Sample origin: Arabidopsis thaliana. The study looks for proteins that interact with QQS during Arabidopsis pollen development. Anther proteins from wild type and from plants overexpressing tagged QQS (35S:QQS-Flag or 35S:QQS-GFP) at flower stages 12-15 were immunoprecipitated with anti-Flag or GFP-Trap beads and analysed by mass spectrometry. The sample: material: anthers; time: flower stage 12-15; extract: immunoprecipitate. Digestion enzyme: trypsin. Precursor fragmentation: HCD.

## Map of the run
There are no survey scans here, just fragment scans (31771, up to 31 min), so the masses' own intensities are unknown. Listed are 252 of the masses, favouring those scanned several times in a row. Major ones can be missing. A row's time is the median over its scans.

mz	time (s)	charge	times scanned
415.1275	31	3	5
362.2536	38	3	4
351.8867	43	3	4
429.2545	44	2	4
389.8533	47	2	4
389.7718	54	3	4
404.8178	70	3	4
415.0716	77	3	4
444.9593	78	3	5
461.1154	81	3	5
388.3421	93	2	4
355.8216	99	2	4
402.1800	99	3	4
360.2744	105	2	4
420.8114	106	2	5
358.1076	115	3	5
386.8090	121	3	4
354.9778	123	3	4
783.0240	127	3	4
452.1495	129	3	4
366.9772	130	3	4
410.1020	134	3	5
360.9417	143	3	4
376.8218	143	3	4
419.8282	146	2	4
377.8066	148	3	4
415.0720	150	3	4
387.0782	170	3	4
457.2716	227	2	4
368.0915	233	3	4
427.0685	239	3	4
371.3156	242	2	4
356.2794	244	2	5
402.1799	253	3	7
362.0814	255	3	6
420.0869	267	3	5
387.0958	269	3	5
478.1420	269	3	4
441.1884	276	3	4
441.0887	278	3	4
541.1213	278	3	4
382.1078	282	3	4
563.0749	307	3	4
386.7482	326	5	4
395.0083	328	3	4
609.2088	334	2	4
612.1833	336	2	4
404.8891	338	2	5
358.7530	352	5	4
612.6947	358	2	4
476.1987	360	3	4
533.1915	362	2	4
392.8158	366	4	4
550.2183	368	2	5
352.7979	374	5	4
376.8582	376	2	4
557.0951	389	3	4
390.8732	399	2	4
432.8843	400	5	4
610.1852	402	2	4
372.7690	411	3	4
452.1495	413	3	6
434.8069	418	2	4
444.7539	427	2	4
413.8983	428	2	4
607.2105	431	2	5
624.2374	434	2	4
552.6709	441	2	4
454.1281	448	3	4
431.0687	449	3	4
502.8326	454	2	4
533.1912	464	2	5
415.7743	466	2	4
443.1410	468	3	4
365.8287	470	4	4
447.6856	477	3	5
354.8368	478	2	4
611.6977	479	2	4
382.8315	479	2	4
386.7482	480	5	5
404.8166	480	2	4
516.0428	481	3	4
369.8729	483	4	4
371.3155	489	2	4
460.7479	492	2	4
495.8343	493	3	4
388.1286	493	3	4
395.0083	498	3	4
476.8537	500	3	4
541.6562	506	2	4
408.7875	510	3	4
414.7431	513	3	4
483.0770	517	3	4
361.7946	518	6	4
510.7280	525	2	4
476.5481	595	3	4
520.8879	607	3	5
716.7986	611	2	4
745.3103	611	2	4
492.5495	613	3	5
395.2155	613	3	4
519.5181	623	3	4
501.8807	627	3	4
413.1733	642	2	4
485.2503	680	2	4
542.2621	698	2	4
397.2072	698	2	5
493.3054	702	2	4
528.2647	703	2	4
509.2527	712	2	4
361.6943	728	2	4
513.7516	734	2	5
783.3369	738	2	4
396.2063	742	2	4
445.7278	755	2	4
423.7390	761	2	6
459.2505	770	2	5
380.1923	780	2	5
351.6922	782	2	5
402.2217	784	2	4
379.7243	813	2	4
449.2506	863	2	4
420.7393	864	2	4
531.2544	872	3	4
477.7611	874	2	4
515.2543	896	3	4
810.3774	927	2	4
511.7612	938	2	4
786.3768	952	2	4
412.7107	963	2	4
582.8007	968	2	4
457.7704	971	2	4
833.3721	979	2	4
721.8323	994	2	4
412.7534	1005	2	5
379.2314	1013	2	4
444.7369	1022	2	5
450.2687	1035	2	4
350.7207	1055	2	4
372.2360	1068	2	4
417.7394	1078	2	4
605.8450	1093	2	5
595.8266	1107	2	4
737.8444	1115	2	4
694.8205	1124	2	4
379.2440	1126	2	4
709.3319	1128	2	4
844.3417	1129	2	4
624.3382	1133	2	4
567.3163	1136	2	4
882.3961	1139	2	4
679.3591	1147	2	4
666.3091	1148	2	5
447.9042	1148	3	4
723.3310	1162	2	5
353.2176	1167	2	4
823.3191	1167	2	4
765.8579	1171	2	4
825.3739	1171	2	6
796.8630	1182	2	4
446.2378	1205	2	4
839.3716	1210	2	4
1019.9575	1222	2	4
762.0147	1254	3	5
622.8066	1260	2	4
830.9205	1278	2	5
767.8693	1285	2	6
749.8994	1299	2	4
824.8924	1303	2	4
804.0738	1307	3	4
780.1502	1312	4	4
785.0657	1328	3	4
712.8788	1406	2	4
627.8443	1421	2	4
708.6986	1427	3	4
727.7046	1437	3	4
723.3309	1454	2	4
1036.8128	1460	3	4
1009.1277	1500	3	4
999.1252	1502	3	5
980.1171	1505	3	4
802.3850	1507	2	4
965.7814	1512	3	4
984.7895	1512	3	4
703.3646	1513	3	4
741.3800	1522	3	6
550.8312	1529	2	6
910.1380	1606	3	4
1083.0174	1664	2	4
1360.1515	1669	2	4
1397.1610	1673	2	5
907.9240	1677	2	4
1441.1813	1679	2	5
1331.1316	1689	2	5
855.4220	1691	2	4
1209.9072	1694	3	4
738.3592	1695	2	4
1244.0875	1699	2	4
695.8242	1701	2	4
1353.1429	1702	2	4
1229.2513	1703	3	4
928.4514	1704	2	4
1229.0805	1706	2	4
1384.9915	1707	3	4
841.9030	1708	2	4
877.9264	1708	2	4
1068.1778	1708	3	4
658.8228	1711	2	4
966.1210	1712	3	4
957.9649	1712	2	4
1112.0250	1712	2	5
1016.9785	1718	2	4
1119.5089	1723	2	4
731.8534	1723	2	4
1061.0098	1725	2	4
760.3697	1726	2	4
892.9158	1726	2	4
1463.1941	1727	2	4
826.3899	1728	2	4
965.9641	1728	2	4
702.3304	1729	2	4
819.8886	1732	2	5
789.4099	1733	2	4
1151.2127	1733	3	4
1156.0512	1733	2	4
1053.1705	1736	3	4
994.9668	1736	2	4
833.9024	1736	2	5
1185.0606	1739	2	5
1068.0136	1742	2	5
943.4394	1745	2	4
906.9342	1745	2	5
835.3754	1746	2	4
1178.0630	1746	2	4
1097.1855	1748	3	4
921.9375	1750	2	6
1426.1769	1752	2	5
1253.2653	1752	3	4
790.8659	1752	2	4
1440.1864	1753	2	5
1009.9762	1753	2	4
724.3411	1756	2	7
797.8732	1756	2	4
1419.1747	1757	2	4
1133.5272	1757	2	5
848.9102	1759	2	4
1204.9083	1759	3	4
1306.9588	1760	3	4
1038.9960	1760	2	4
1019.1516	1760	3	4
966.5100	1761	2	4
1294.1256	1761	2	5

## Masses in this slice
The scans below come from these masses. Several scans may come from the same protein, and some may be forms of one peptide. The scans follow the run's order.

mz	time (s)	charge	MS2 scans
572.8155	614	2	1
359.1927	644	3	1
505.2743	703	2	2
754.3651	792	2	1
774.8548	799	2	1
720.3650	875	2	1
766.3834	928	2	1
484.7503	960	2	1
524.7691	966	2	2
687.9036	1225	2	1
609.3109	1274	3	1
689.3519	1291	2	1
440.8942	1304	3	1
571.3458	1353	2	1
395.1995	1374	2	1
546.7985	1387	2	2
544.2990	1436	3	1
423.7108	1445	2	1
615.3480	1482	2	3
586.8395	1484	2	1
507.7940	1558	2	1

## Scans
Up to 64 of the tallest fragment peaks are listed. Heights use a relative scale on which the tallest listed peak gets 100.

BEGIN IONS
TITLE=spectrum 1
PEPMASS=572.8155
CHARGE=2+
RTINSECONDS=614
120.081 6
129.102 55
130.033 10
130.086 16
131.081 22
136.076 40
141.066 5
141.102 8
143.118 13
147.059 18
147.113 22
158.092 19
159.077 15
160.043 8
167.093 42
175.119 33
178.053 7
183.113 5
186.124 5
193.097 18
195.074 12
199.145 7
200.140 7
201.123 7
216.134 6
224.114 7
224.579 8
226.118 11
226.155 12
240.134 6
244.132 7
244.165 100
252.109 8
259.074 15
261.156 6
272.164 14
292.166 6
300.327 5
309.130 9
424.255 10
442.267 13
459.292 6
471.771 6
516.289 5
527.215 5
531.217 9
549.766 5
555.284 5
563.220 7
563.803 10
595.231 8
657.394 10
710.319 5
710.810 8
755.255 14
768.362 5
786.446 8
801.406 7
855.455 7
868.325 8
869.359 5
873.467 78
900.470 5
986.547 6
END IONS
Sequence: [Carbamidomethyl]-TLSESKPTPK
Posterior probability: 0.85
Fragment annotation: y1-18 = 129.102, y1-17 = 130.086, a1 = 131.081, y1 = 147.113, b1 = 159.077, y2-18 = 226.155, y2 = 244.165, b2 = 272.164, y4-18 = 424.255, y4 = 442.267, precursor-18^2 = 563.803, y6 = 657.394, y7 = 786.446, y8-18 = 855.455, y8 = 873.467, y9 = 986.547

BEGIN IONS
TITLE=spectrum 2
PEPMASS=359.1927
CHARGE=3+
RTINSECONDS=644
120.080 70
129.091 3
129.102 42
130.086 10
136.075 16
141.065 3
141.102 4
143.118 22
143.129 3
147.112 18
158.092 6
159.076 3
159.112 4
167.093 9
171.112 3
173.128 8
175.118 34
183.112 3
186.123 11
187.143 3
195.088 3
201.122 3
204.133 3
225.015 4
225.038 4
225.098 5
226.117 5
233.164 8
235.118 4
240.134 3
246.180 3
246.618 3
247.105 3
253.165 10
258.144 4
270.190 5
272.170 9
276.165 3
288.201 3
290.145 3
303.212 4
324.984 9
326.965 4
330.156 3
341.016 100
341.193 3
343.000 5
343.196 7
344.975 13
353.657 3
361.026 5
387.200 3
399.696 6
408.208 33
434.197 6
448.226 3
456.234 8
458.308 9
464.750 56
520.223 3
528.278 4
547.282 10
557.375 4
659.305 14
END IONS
Sequence: FIRPQSD[Carbamidomethyl]R
Posterior probability: 0.60
Fragment annotation: Imm-F = 120.080, y1-17 = 158.092, y1 = 175.118, a2 = 233.164, y5^2 = 330.156, y6-17^2 = 399.696, y6^2 = 408.208, y3 = 434.197, y7-17^2 = 456.234, y7^2 = 464.750, y5 = 659.305

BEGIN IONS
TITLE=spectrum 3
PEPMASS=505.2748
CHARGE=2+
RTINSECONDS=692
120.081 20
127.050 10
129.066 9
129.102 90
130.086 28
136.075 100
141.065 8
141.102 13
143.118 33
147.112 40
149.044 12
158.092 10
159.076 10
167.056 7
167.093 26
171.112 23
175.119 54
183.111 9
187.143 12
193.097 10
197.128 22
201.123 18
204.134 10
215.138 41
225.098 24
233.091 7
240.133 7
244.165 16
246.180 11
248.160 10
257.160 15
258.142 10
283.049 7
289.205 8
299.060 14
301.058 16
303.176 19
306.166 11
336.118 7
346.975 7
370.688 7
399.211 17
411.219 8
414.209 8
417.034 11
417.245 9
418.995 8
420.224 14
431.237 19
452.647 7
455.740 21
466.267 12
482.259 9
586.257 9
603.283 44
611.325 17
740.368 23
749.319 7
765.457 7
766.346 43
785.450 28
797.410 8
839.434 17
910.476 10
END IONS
Sequence: VAVEH[Carbamidomethyl]LER
Posterior probability: 0.75
Fragment annotation: a2 = 143.118, y1-17 = 158.092, b2 = 171.112, y1 = 175.119, y4^2 = 306.166, y5^2 = 370.688, y6-18^2 = 411.219, y3 = 417.245, y6^2 = 420.224, y7^2 = 455.740, y4 = 611.325, y5 = 740.368, y6 = 839.434, y7 = 910.476

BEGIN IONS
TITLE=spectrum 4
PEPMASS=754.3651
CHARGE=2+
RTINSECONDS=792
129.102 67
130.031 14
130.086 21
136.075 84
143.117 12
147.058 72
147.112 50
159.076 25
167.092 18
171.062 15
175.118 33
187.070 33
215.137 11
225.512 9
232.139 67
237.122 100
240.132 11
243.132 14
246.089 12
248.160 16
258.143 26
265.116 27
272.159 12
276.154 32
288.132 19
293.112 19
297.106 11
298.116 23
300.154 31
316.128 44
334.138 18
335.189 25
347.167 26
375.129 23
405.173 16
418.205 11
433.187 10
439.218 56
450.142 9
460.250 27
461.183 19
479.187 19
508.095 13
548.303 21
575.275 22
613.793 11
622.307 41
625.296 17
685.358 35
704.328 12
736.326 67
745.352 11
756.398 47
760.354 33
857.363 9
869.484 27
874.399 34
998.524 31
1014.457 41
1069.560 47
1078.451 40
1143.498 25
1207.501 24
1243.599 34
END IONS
Sequence: TYC[Propionamide]AEIAHNVSTK
Posterior probability: 0.90
Fragment annotation: y1-18 = 129.102, y1-17 = 130.086, Imm-Y = 136.075, y1 = 147.112, a2 = 237.122, y2 = 248.160, b2 = 265.116, y3 = 335.189, int C[Propionamide]AE = 375.129, y5 = 548.303, y11-17^2 = 613.793, y11^2 = 622.307, y6 = 685.358, precursor-18^2 = 745.352, y7 = 756.398, y8 = 869.484, y9 = 998.524, y10 = 1069.560, y11 = 1243.599

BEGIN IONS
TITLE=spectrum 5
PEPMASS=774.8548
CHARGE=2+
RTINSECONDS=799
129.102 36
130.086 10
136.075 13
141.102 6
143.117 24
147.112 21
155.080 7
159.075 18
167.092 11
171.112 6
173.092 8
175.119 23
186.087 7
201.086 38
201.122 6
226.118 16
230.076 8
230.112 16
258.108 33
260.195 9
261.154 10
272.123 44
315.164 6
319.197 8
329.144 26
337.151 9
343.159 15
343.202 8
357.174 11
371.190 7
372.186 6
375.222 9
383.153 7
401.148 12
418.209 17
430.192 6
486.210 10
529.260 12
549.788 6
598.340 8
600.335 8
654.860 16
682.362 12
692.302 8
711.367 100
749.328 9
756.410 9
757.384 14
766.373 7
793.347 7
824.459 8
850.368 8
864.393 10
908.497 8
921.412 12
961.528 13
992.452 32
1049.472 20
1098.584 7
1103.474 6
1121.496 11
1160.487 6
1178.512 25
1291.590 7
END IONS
Sequence: AEAVEGAATSDD[Carbamidomethyl]DLK
Posterior probability: 0.50
Alternative assignments: AEAVEGAATSD[Carbamidomethyl]DDLK - 0.20
The site of the modification is ambiguous.
Fragment annotation under the best match: y1-18 = 129.102, y1-17 = 130.086, y1 = 147.112, a2 = 173.092, b2 = 201.086, int EGA = 258.108, y2 = 260.195, b3 = 272.123, int EGAA = 329.144, int AVEG = 357.174, b4 = 371.190, y3 = 375.222, y4-18 = 529.260, y6 = 749.328, y7 = 850.368, y8 = 921.412, y9 = 992.452, y10 = 1049.472, y11 = 1178.512

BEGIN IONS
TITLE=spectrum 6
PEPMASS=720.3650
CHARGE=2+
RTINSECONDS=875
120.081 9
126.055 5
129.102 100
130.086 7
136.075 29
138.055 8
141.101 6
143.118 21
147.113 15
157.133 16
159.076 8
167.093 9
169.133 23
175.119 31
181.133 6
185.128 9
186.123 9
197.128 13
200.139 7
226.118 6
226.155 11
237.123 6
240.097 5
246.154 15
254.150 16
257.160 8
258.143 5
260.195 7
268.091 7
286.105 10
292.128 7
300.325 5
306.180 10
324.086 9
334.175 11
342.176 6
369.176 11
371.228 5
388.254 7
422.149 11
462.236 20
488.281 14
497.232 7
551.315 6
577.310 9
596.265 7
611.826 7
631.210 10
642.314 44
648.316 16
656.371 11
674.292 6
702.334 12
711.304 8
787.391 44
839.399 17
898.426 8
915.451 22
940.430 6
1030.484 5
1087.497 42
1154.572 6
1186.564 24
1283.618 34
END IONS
Sequence: [Carbamidomethyl]-VPVGDQPSDIEAR
Posterior probability: 0.80
Fragment annotation: a1 = 129.102, int PV-28 = 169.133, y1 = 175.119, int PV = 197.128, int QP = 226.118, a2 = 226.155, y2 = 246.154, b2 = 254.150, int PVGD = 369.176, y4 = 488.281, int PVGDQ = 497.232, y12^2 = 642.314, y7 = 787.391, y8-17 = 898.426, y8 = 915.451, y9 = 1030.484, y10 = 1087.497, y11 = 1186.564, y12 = 1283.618

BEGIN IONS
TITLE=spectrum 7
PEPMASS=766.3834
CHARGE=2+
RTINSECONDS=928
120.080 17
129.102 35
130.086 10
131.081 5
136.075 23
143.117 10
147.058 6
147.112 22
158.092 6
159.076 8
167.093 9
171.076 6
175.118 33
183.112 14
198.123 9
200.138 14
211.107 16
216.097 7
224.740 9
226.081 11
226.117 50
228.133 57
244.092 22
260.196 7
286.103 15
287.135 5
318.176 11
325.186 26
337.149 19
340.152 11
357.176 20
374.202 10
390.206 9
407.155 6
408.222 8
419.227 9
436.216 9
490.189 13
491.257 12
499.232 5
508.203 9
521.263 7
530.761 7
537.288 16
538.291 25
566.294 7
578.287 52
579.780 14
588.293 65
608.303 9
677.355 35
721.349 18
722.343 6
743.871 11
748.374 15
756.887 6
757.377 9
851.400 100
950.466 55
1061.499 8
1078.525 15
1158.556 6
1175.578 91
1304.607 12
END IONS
Sequence: LNEPQVC[Propionamide]VSTTNR
Posterior probability: 0.90
Fragment annotation: y1-17 = 158.092, y1 = 175.118, int PQ-28 = 198.123, a2 = 200.138, b2-17 = 211.107, int TN = 216.097, int NE-18 = 226.081, int PQ = 226.117, b2 = 228.133, int NE = 244.092, int PQV = 325.186, b3-17 = 340.152, b3 = 357.176, y3 = 390.206, b4-18 = 436.216, y4 = 491.257, int PQVC[Propionamide] = 499.232, y9-18^2 = 530.761, y5 = 578.287, y10-17^2 = 579.780, y10^2 = 588.293, y6 = 677.355, precursor-18^2 = 757.377, y7 = 851.400, y8 = 950.466, y9-17 = 1061.499, y9 = 1078.525, y10-17 = 1158.556, y10 = 1175.578

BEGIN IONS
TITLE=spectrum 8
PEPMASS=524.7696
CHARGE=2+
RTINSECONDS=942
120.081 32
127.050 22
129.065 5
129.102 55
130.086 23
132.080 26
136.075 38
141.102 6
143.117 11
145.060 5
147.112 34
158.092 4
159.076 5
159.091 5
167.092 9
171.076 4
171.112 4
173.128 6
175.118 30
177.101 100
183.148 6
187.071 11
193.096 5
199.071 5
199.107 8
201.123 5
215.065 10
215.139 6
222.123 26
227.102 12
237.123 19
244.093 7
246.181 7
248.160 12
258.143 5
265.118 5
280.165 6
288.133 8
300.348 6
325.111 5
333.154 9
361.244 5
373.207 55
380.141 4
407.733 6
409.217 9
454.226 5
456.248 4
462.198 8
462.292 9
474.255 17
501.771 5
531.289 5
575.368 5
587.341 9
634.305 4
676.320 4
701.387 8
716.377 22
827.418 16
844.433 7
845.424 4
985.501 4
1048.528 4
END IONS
Sequence: [Carbamidomethyl]-FQELTPEK
Posterior probability: 0.90
Fragment annotation: Imm-F = 120.081, y1-18 = 129.102, y1-17 = 130.086, y1 = 147.112, int TP-28 = 171.112, a1 = 177.101, int TP = 199.107, int LT = 215.139, int PE = 227.102, y2-18 = 258.143, b2 = 333.154, y3 = 373.207, y4-18 = 456.248, b3 = 462.198, y4 = 474.255, y5 = 587.341, b5 = 676.320, y6 = 716.377, y7-17 = 827.418, y7 = 844.433, precursor = 1048.528

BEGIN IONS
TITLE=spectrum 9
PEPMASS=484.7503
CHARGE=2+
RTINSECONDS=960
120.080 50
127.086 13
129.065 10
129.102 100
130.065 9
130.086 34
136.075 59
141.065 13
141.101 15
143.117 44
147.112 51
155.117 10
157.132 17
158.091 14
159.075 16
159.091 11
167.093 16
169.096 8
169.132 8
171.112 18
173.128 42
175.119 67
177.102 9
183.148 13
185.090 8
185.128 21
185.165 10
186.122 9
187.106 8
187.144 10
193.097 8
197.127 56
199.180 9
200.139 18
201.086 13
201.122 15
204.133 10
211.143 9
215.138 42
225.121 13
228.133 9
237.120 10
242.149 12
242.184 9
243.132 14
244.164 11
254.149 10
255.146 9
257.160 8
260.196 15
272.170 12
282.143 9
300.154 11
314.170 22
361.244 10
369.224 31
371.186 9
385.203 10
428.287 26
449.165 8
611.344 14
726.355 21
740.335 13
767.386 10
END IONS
Sequence: ELDSYTIK
Posterior probability: 0.95
Fragment annotation: y1-18 = 129.102, y1-17 = 130.086, Imm-Y = 136.075, y1 = 147.112, a2 = 215.138, b2-18 = 225.121, y2-18 = 242.184, b2 = 243.132, y4-17^2 = 254.149, y2 = 260.196, y3 = 361.244, y5 = 611.344, y6 = 726.355

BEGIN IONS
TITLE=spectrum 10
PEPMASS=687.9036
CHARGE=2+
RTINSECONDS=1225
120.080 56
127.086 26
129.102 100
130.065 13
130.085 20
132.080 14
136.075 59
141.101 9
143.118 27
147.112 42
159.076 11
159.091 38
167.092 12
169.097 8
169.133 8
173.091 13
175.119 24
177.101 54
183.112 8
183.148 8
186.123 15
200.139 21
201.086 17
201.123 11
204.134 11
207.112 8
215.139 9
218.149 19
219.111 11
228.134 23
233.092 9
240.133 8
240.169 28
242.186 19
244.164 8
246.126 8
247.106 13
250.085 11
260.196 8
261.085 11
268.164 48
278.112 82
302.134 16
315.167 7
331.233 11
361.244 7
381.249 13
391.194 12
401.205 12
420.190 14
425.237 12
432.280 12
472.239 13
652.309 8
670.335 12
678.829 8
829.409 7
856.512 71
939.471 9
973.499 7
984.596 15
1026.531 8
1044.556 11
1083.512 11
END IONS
Sequence: YNIKPDLVTLAK
Posterior probability: 0.99
Fragment annotation: y1-18 = 129.102, y1-17 = 130.085, Imm-Y = 136.075, y1 = 147.112, y2-18 = 200.139, y2-17 = 201.123, y2 = 218.149, b2-17 = 261.085, b2 = 278.112, y3 = 331.233, b3 = 391.194, int PDLV = 425.237, y4 = 432.280, y8 = 856.512, y9 = 984.596

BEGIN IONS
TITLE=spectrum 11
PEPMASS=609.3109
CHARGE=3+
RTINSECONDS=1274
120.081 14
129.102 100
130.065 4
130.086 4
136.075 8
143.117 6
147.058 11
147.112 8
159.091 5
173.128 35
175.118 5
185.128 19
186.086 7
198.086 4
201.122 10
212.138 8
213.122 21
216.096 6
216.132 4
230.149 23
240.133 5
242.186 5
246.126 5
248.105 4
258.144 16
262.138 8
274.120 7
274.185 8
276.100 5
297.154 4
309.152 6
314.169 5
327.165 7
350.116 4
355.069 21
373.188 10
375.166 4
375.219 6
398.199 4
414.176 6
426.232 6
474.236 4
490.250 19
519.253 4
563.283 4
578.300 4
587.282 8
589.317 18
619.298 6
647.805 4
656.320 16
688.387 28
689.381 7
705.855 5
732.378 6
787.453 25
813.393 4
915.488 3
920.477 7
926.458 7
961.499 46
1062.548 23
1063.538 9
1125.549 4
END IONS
Sequence: SLNTVWAQH[Carbamidomethyl]LSEEVR
Posterior probability: 0.75
Fragment annotation: Imm-W = 159.091, a2 = 173.128, y1 = 175.118, b2 = 201.122, y2 = 274.185, b3-18 = 297.154, b4-18 = 398.199, y8-17^2 = 519.253, y9^2 = 563.283, y5 = 619.298, y10-17^2 = 647.805, y10^2 = 656.320, y11^2 = 705.855, y6 = 732.378, y13^2 = 813.393, y7 = 926.458, y9 = 1125.549

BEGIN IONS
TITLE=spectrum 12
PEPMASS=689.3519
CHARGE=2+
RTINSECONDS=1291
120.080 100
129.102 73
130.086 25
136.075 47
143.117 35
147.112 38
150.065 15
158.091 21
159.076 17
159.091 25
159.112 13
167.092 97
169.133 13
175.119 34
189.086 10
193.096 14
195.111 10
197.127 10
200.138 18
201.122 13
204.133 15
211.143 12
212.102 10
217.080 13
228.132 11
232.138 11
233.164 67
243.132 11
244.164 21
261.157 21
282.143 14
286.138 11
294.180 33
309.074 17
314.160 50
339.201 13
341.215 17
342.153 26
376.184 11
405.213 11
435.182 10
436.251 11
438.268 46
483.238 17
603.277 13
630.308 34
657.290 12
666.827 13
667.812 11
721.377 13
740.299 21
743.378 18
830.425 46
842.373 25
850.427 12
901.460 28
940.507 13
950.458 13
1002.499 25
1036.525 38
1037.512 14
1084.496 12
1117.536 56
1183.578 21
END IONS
Sequence: FIDTASIFGH[Carbamidomethyl]GR
Posterior probability: 0.75
Fragment annotation: Imm-F = 120.080, y1-17 = 158.091, y1 = 175.119, y2 = 232.138, a2 = 233.164, b2 = 261.157, b3 = 376.184, int SIFG = 405.213, y4 = 483.238, y5 = 630.308, y6 = 743.378, y7 = 830.425, y8 = 901.460, y9 = 1002.499, y10 = 1117.536

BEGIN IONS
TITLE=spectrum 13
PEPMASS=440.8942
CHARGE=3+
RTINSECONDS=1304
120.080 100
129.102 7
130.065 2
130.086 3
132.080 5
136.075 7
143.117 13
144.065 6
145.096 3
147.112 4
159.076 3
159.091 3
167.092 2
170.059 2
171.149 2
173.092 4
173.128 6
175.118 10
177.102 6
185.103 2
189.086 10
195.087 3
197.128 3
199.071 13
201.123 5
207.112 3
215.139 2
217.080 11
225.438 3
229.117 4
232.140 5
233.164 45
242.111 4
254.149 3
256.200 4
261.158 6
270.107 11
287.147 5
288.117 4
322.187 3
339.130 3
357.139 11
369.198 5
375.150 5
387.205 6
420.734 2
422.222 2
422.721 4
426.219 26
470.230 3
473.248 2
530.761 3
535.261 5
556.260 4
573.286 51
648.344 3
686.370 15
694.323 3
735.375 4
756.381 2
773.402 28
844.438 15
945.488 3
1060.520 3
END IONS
Sequence: FIDTASIFGHGR
Posterior probability: 0.99
Fragment annotation: Imm-F = 120.080, int TA-28 = 145.096, int AS = 159.076, int GH-28 = 167.092, int TA = 173.092, int SI-28 = 173.128, y1 = 175.118, y3^2 = 185.103, int DT-28 = 189.086, int GH = 195.087, int DT-18 = 199.071, int SI = 201.123, int DT = 217.080, int ID = 229.117, y2 = 232.140, a2 = 233.164, b2 = 261.158, int DTA-18 = 270.107, y5^2 = 287.147, int DTA = 288.117, y3 = 369.198, int DTAS = 375.150, y7^2 = 387.205, y8^2 = 422.721, y4 = 426.219, y9^2 = 473.248, y10^2 = 530.761, y5-17 = 556.260, y5 = 573.286, y6 = 686.370, y7-17 = 756.381, y7 = 773.402, y8 = 844.438, y9 = 945.488, y10 = 1060.520

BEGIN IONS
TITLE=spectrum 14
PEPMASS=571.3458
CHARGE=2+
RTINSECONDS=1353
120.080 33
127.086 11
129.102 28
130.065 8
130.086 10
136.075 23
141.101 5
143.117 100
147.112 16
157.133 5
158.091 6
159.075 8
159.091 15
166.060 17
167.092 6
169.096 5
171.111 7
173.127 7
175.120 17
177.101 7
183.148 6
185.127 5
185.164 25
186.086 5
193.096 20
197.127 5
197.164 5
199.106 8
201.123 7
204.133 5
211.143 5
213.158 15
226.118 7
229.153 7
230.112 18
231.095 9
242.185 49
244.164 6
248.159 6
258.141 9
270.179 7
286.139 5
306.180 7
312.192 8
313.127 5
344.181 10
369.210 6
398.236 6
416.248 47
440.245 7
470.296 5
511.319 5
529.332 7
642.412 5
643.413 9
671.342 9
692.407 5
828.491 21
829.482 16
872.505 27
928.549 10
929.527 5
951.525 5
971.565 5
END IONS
Sequence: [Carbamidomethyl]-IVTEILPATK
Posterior probability: 0.80
Alternative assignments: IVTE[Carbamidomethyl]ILPATK - 0.10
The site of the modification is ambiguous.
Fragment annotation under the best match: y1-18 = 129.102, y1-17 = 130.086, a1 = 143.117, y1 = 147.112, b1 = 171.111, a2 = 242.185, y2 = 248.159, b2 = 270.179, int TEI = 344.181, y4-18 = 398.236, y4 = 416.248, y5-18 = 511.319, y5 = 529.332, y6 = 642.412, y8 = 872.505, y9 = 971.565

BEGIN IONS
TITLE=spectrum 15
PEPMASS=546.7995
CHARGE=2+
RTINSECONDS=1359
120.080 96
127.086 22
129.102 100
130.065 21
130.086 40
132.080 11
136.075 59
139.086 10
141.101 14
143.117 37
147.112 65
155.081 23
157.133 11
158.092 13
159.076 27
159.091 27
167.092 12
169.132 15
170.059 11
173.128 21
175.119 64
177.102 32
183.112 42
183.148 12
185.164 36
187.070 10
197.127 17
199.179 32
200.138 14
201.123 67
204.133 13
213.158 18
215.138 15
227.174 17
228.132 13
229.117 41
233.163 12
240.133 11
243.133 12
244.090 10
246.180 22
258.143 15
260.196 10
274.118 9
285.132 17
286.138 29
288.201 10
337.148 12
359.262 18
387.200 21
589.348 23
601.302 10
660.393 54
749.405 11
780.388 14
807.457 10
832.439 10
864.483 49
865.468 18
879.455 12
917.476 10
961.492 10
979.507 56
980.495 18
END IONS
Sequence: LDGFATELVK
Posterior probability: 0.99
Fragment annotation: Imm-F = 120.080, y1-18 = 129.102, y1-17 = 130.086, y1 = 147.112, a2 = 201.123, b2 = 229.117, y2 = 246.180, a3 = 258.143, b3 = 286.138, y3 = 359.262, y5 = 589.348, y6 = 660.393, y7 = 807.457, y8 = 864.483, y9-18 = 961.492, y9 = 979.507

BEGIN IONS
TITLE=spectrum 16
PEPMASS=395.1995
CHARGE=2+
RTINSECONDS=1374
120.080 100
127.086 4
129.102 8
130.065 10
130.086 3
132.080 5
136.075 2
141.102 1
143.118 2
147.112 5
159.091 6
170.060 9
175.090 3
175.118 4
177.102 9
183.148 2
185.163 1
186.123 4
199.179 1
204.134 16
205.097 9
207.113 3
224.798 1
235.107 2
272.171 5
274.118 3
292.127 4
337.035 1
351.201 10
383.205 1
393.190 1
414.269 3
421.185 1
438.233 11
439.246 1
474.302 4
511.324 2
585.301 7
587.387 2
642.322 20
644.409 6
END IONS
Sequence: FGFSFGK
Posterior probability: 0.99
Fragment annotation: Imm-F = 120.080, y1-18 = 129.102, y1-17 = 130.086, y1 = 147.112, a2 = 177.102, y2-18 = 186.123, y2 = 204.134, b2 = 205.097, int FS-28 = 207.113, int FS = 235.107, int GFS-18 = 274.118, int GFS = 292.127, y3 = 351.201, b4-18 = 421.185, y4 = 438.233, y5 = 585.301, y6 = 642.322

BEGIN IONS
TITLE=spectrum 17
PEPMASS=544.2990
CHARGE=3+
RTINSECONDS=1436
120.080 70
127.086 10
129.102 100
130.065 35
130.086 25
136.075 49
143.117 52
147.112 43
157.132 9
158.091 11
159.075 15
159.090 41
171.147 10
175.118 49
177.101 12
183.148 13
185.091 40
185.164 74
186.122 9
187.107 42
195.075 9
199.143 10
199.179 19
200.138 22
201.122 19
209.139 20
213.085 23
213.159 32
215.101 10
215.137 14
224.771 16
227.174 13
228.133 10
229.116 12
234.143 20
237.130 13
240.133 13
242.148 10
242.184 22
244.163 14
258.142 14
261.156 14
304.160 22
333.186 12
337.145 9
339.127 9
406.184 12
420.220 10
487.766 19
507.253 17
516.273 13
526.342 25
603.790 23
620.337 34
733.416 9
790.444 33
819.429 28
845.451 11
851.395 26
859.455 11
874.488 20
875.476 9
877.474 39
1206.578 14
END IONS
Sequence: IVVIPDHYIFTADK
Posterior probability: 0.60
Fragment annotation: Imm-F = 120.080, y1-18 = 129.102, y1-17 = 130.086, Imm-Y = 136.075, y1 = 147.112, a2 = 185.164, b2 = 213.159, y7-18^2 = 420.220, y10^2 = 603.790, y10 = 1206.578
Probably mixed in: DPSGILSSWK/2 at m/z 545.28, with b2 = 213.085, y4 = 507.253, y5 = 620.337, y7 = 790.444, y8 = 877.474

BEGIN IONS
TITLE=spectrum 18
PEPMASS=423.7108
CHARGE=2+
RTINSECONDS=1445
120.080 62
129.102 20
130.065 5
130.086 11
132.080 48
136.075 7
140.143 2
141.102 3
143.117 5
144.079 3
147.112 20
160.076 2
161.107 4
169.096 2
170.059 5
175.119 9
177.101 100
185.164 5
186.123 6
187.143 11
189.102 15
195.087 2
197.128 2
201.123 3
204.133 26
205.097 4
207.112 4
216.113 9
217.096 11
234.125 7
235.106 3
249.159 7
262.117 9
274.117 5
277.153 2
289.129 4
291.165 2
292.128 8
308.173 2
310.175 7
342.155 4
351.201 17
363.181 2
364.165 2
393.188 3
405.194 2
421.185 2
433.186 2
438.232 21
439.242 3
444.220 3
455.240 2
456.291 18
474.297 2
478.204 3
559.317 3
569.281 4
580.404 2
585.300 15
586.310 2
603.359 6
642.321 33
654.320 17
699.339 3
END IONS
Compared with scan 16, the neutral mass is about 57.02 Da heavier. Recurring here: that scan's y1, y2, y3, y4, y5 and y6. Moved by the same mass: scan 16's b2 to 262.117.
Sequence: [Carbamidomethyl]-FGFSFGK
Posterior probability: 0.90
Fragment annotation: Imm-F = 120.080, y1-18 = 129.102, y1-17 = 130.086, y1 = 147.112, a1 = 177.101, y2-18 = 186.123, y2 = 204.133, b1 = 205.097, int FS-28 = 207.112, int FS-18 = 217.096, a2 = 234.125, int FS = 235.106, b2 = 262.117, int GFS-18 = 274.117, int GFS = 292.128, y3 = 351.201, y4 = 438.232, b4-18 = 478.204, y5 = 585.300, y6 = 642.321

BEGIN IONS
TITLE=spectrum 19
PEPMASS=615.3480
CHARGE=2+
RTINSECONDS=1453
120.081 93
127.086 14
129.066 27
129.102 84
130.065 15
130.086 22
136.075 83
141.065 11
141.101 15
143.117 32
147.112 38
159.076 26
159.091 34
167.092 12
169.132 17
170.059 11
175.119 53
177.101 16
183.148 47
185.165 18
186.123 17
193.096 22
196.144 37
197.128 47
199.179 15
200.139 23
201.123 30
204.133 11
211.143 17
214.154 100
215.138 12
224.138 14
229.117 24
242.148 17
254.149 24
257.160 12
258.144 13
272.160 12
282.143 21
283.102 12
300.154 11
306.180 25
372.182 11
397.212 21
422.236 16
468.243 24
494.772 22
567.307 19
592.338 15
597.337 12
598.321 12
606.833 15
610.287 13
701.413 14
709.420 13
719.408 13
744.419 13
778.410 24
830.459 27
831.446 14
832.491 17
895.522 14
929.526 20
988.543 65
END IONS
Sequence: QIPIE[Carbamidomethyl]AVFQK
Posterior probability: 0.90
Fragment annotation: Imm-F = 120.081, y1-18 = 129.102, y1-17 = 130.086, y1 = 147.112, a2 = 214.154, b2-18 = 224.138, b2 = 242.148, y2-18 = 257.160, y2-17 = 258.144, y3 = 422.236, int PIE[Carbamidomethyl]A = 468.243, y8^2 = 494.772, int PIE[Carbamidomethyl]AV = 567.307, y5 = 592.338, precursor-17^2 = 606.833, y6 = 778.410, y8 = 988.543

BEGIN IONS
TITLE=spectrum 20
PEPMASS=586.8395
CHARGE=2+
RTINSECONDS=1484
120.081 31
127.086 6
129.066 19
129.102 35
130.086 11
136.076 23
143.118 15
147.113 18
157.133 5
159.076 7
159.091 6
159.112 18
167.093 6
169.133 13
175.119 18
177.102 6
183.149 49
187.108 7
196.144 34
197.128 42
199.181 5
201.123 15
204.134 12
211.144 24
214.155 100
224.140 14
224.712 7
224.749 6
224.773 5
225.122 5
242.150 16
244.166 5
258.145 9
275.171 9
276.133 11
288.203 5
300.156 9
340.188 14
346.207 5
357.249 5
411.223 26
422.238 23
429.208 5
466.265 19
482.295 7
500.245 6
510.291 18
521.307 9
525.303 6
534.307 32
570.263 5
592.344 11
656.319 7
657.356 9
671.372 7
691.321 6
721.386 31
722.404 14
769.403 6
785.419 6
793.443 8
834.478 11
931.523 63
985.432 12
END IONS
Compared with scan 19, the neutral mass is about 57.02 Da lighter. Recurring here: scan 19's b2, y1, y3 and y5. Moved by the same mass, divided by the ion's charge: scan 19's y6 to 721.386, y8 to 931.523, y8^2 to 466.265.
Sequence: QIPIEAVFQK
Posterior probability: 0.99
Fragment annotation: Imm-F = 120.081, y1-18 = 129.102, y1-17 = 130.086, y1 = 147.113, a2 = 214.155, b2-18 = 224.140, b2-17 = 225.122, b2 = 242.150, y2-17 = 258.145, y2 = 275.171, int EAV = 300.156, int PIE = 340.188, int PIEA = 411.223, y3 = 422.238, y8^2 = 466.265, int PIEAV = 510.291, y4 = 521.307, y5 = 592.344, int PIEAVF = 657.356, y6 = 721.386, y7 = 834.478, y8 = 931.523

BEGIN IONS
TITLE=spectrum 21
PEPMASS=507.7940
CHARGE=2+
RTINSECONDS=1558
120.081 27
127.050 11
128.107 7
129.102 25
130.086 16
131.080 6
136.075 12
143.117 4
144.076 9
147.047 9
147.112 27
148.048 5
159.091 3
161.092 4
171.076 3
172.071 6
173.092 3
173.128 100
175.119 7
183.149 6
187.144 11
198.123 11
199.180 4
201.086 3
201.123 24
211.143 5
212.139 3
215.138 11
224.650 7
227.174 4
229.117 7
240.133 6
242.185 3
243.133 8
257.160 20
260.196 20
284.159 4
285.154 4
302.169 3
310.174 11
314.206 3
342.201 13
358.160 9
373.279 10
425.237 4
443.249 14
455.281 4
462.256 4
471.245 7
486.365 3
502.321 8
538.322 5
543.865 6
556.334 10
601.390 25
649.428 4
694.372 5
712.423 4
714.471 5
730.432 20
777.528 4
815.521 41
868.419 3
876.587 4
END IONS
Sequence: [Carbamidomethyl]-NLEDLIIK
Posterior probability: 0.90
Fragment annotation: y1-18 = 129.102, y1-17 = 130.086, a1 = 144.076, y1 = 147.112, b1 = 172.071, y2-18 = 242.185, a2 = 257.160, y2 = 260.196, b2 = 285.154, int DLI = 342.201, int LED = 358.160, y3 = 373.279, int DLII = 455.281, int LEDL = 471.245, y4 = 486.365, y5 = 601.390, y6-18 = 712.423, y6 = 730.432

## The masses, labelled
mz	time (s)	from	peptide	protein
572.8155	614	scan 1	[Carbamidomethyl]-TLSESKPTPK	ISS1
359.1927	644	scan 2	FIRPQSD[Carbamidomethyl]R (uncertain)	RPL32A (or a close relative), if the peptide is right
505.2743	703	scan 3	VAVEH[Carbamidomethyl]LER (uncertain)	CCT5, if the peptide is right
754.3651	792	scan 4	TYC[Propionamide]AEIAHNVSTK	RPL32A
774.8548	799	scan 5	AEAVEGAATSDD[Carbamidomethyl]DLK (uncertain)	SKP1A, if the peptide is right
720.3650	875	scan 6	[Carbamidomethyl]-VPVGDQPSDIEAR (uncertain)	DRP3B (or a close relative), if the peptide is right
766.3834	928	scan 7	LNEPQVC[Propionamide]VSTTNR	IIL1
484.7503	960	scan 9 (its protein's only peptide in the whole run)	ELDSYTIK	EBS (rests on one peptide)
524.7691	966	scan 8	[Carbamidomethyl]-FQELTPEK	CCT5
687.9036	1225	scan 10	YNIKPDLVTLAK	POP2
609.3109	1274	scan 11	SLNTVWAQH[Carbamidomethyl]LSEEVR (uncertain)	ARP1, if the peptide is right
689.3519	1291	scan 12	FIDTASIFGH[Carbamidomethyl]GR (uncertain)	ARP1, if the peptide is right
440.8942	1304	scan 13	FIDTASIFGHGR	ARP1
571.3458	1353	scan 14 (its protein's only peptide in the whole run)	[Carbamidomethyl]-IVTEILPATK (site uncertain)	MSR4 (rests on one peptide)
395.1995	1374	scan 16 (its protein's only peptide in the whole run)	FGFSFGK	LHCB4.3 (rests on one peptide)
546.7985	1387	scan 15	LDGFATELVK	ISS1
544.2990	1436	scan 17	IVVIPDHYIFTADK (uncertain)	IIL1, if the peptide is right
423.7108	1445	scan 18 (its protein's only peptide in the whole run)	[Carbamidomethyl]-FGFSFGK	LHCB4.3 (rests on one peptide)
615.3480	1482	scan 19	QIPIE[Carbamidomethyl]AVFQK	ARP1
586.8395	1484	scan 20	QIPIEAVFQK	ARP1
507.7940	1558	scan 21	[Carbamidomethyl]-NLEDLIIK	POP2

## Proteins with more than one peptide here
- Scans 1 and 15: 2 peptides of Aromatic aminotransferase ISS1 (ISS1, Q9C969). These scans cover residues 158-167 and 251-260 of its 394 residues.
- Scans 10 and 21: 2 peptides of Gamma-aminobutyrate transaminase POP2, mitochondrial (POP2, Q94CE5). These scans cover residues 246-253 and 316-327 of its 504 residues.
- Scans 13, 19 and 20: 2 peptides of Large ribosomal subunit protein uL3z (ARP1, P17094). These scans cover residues 205-214 and 362-373 of its 389 residues. Scans 11 and 12 may belong here too.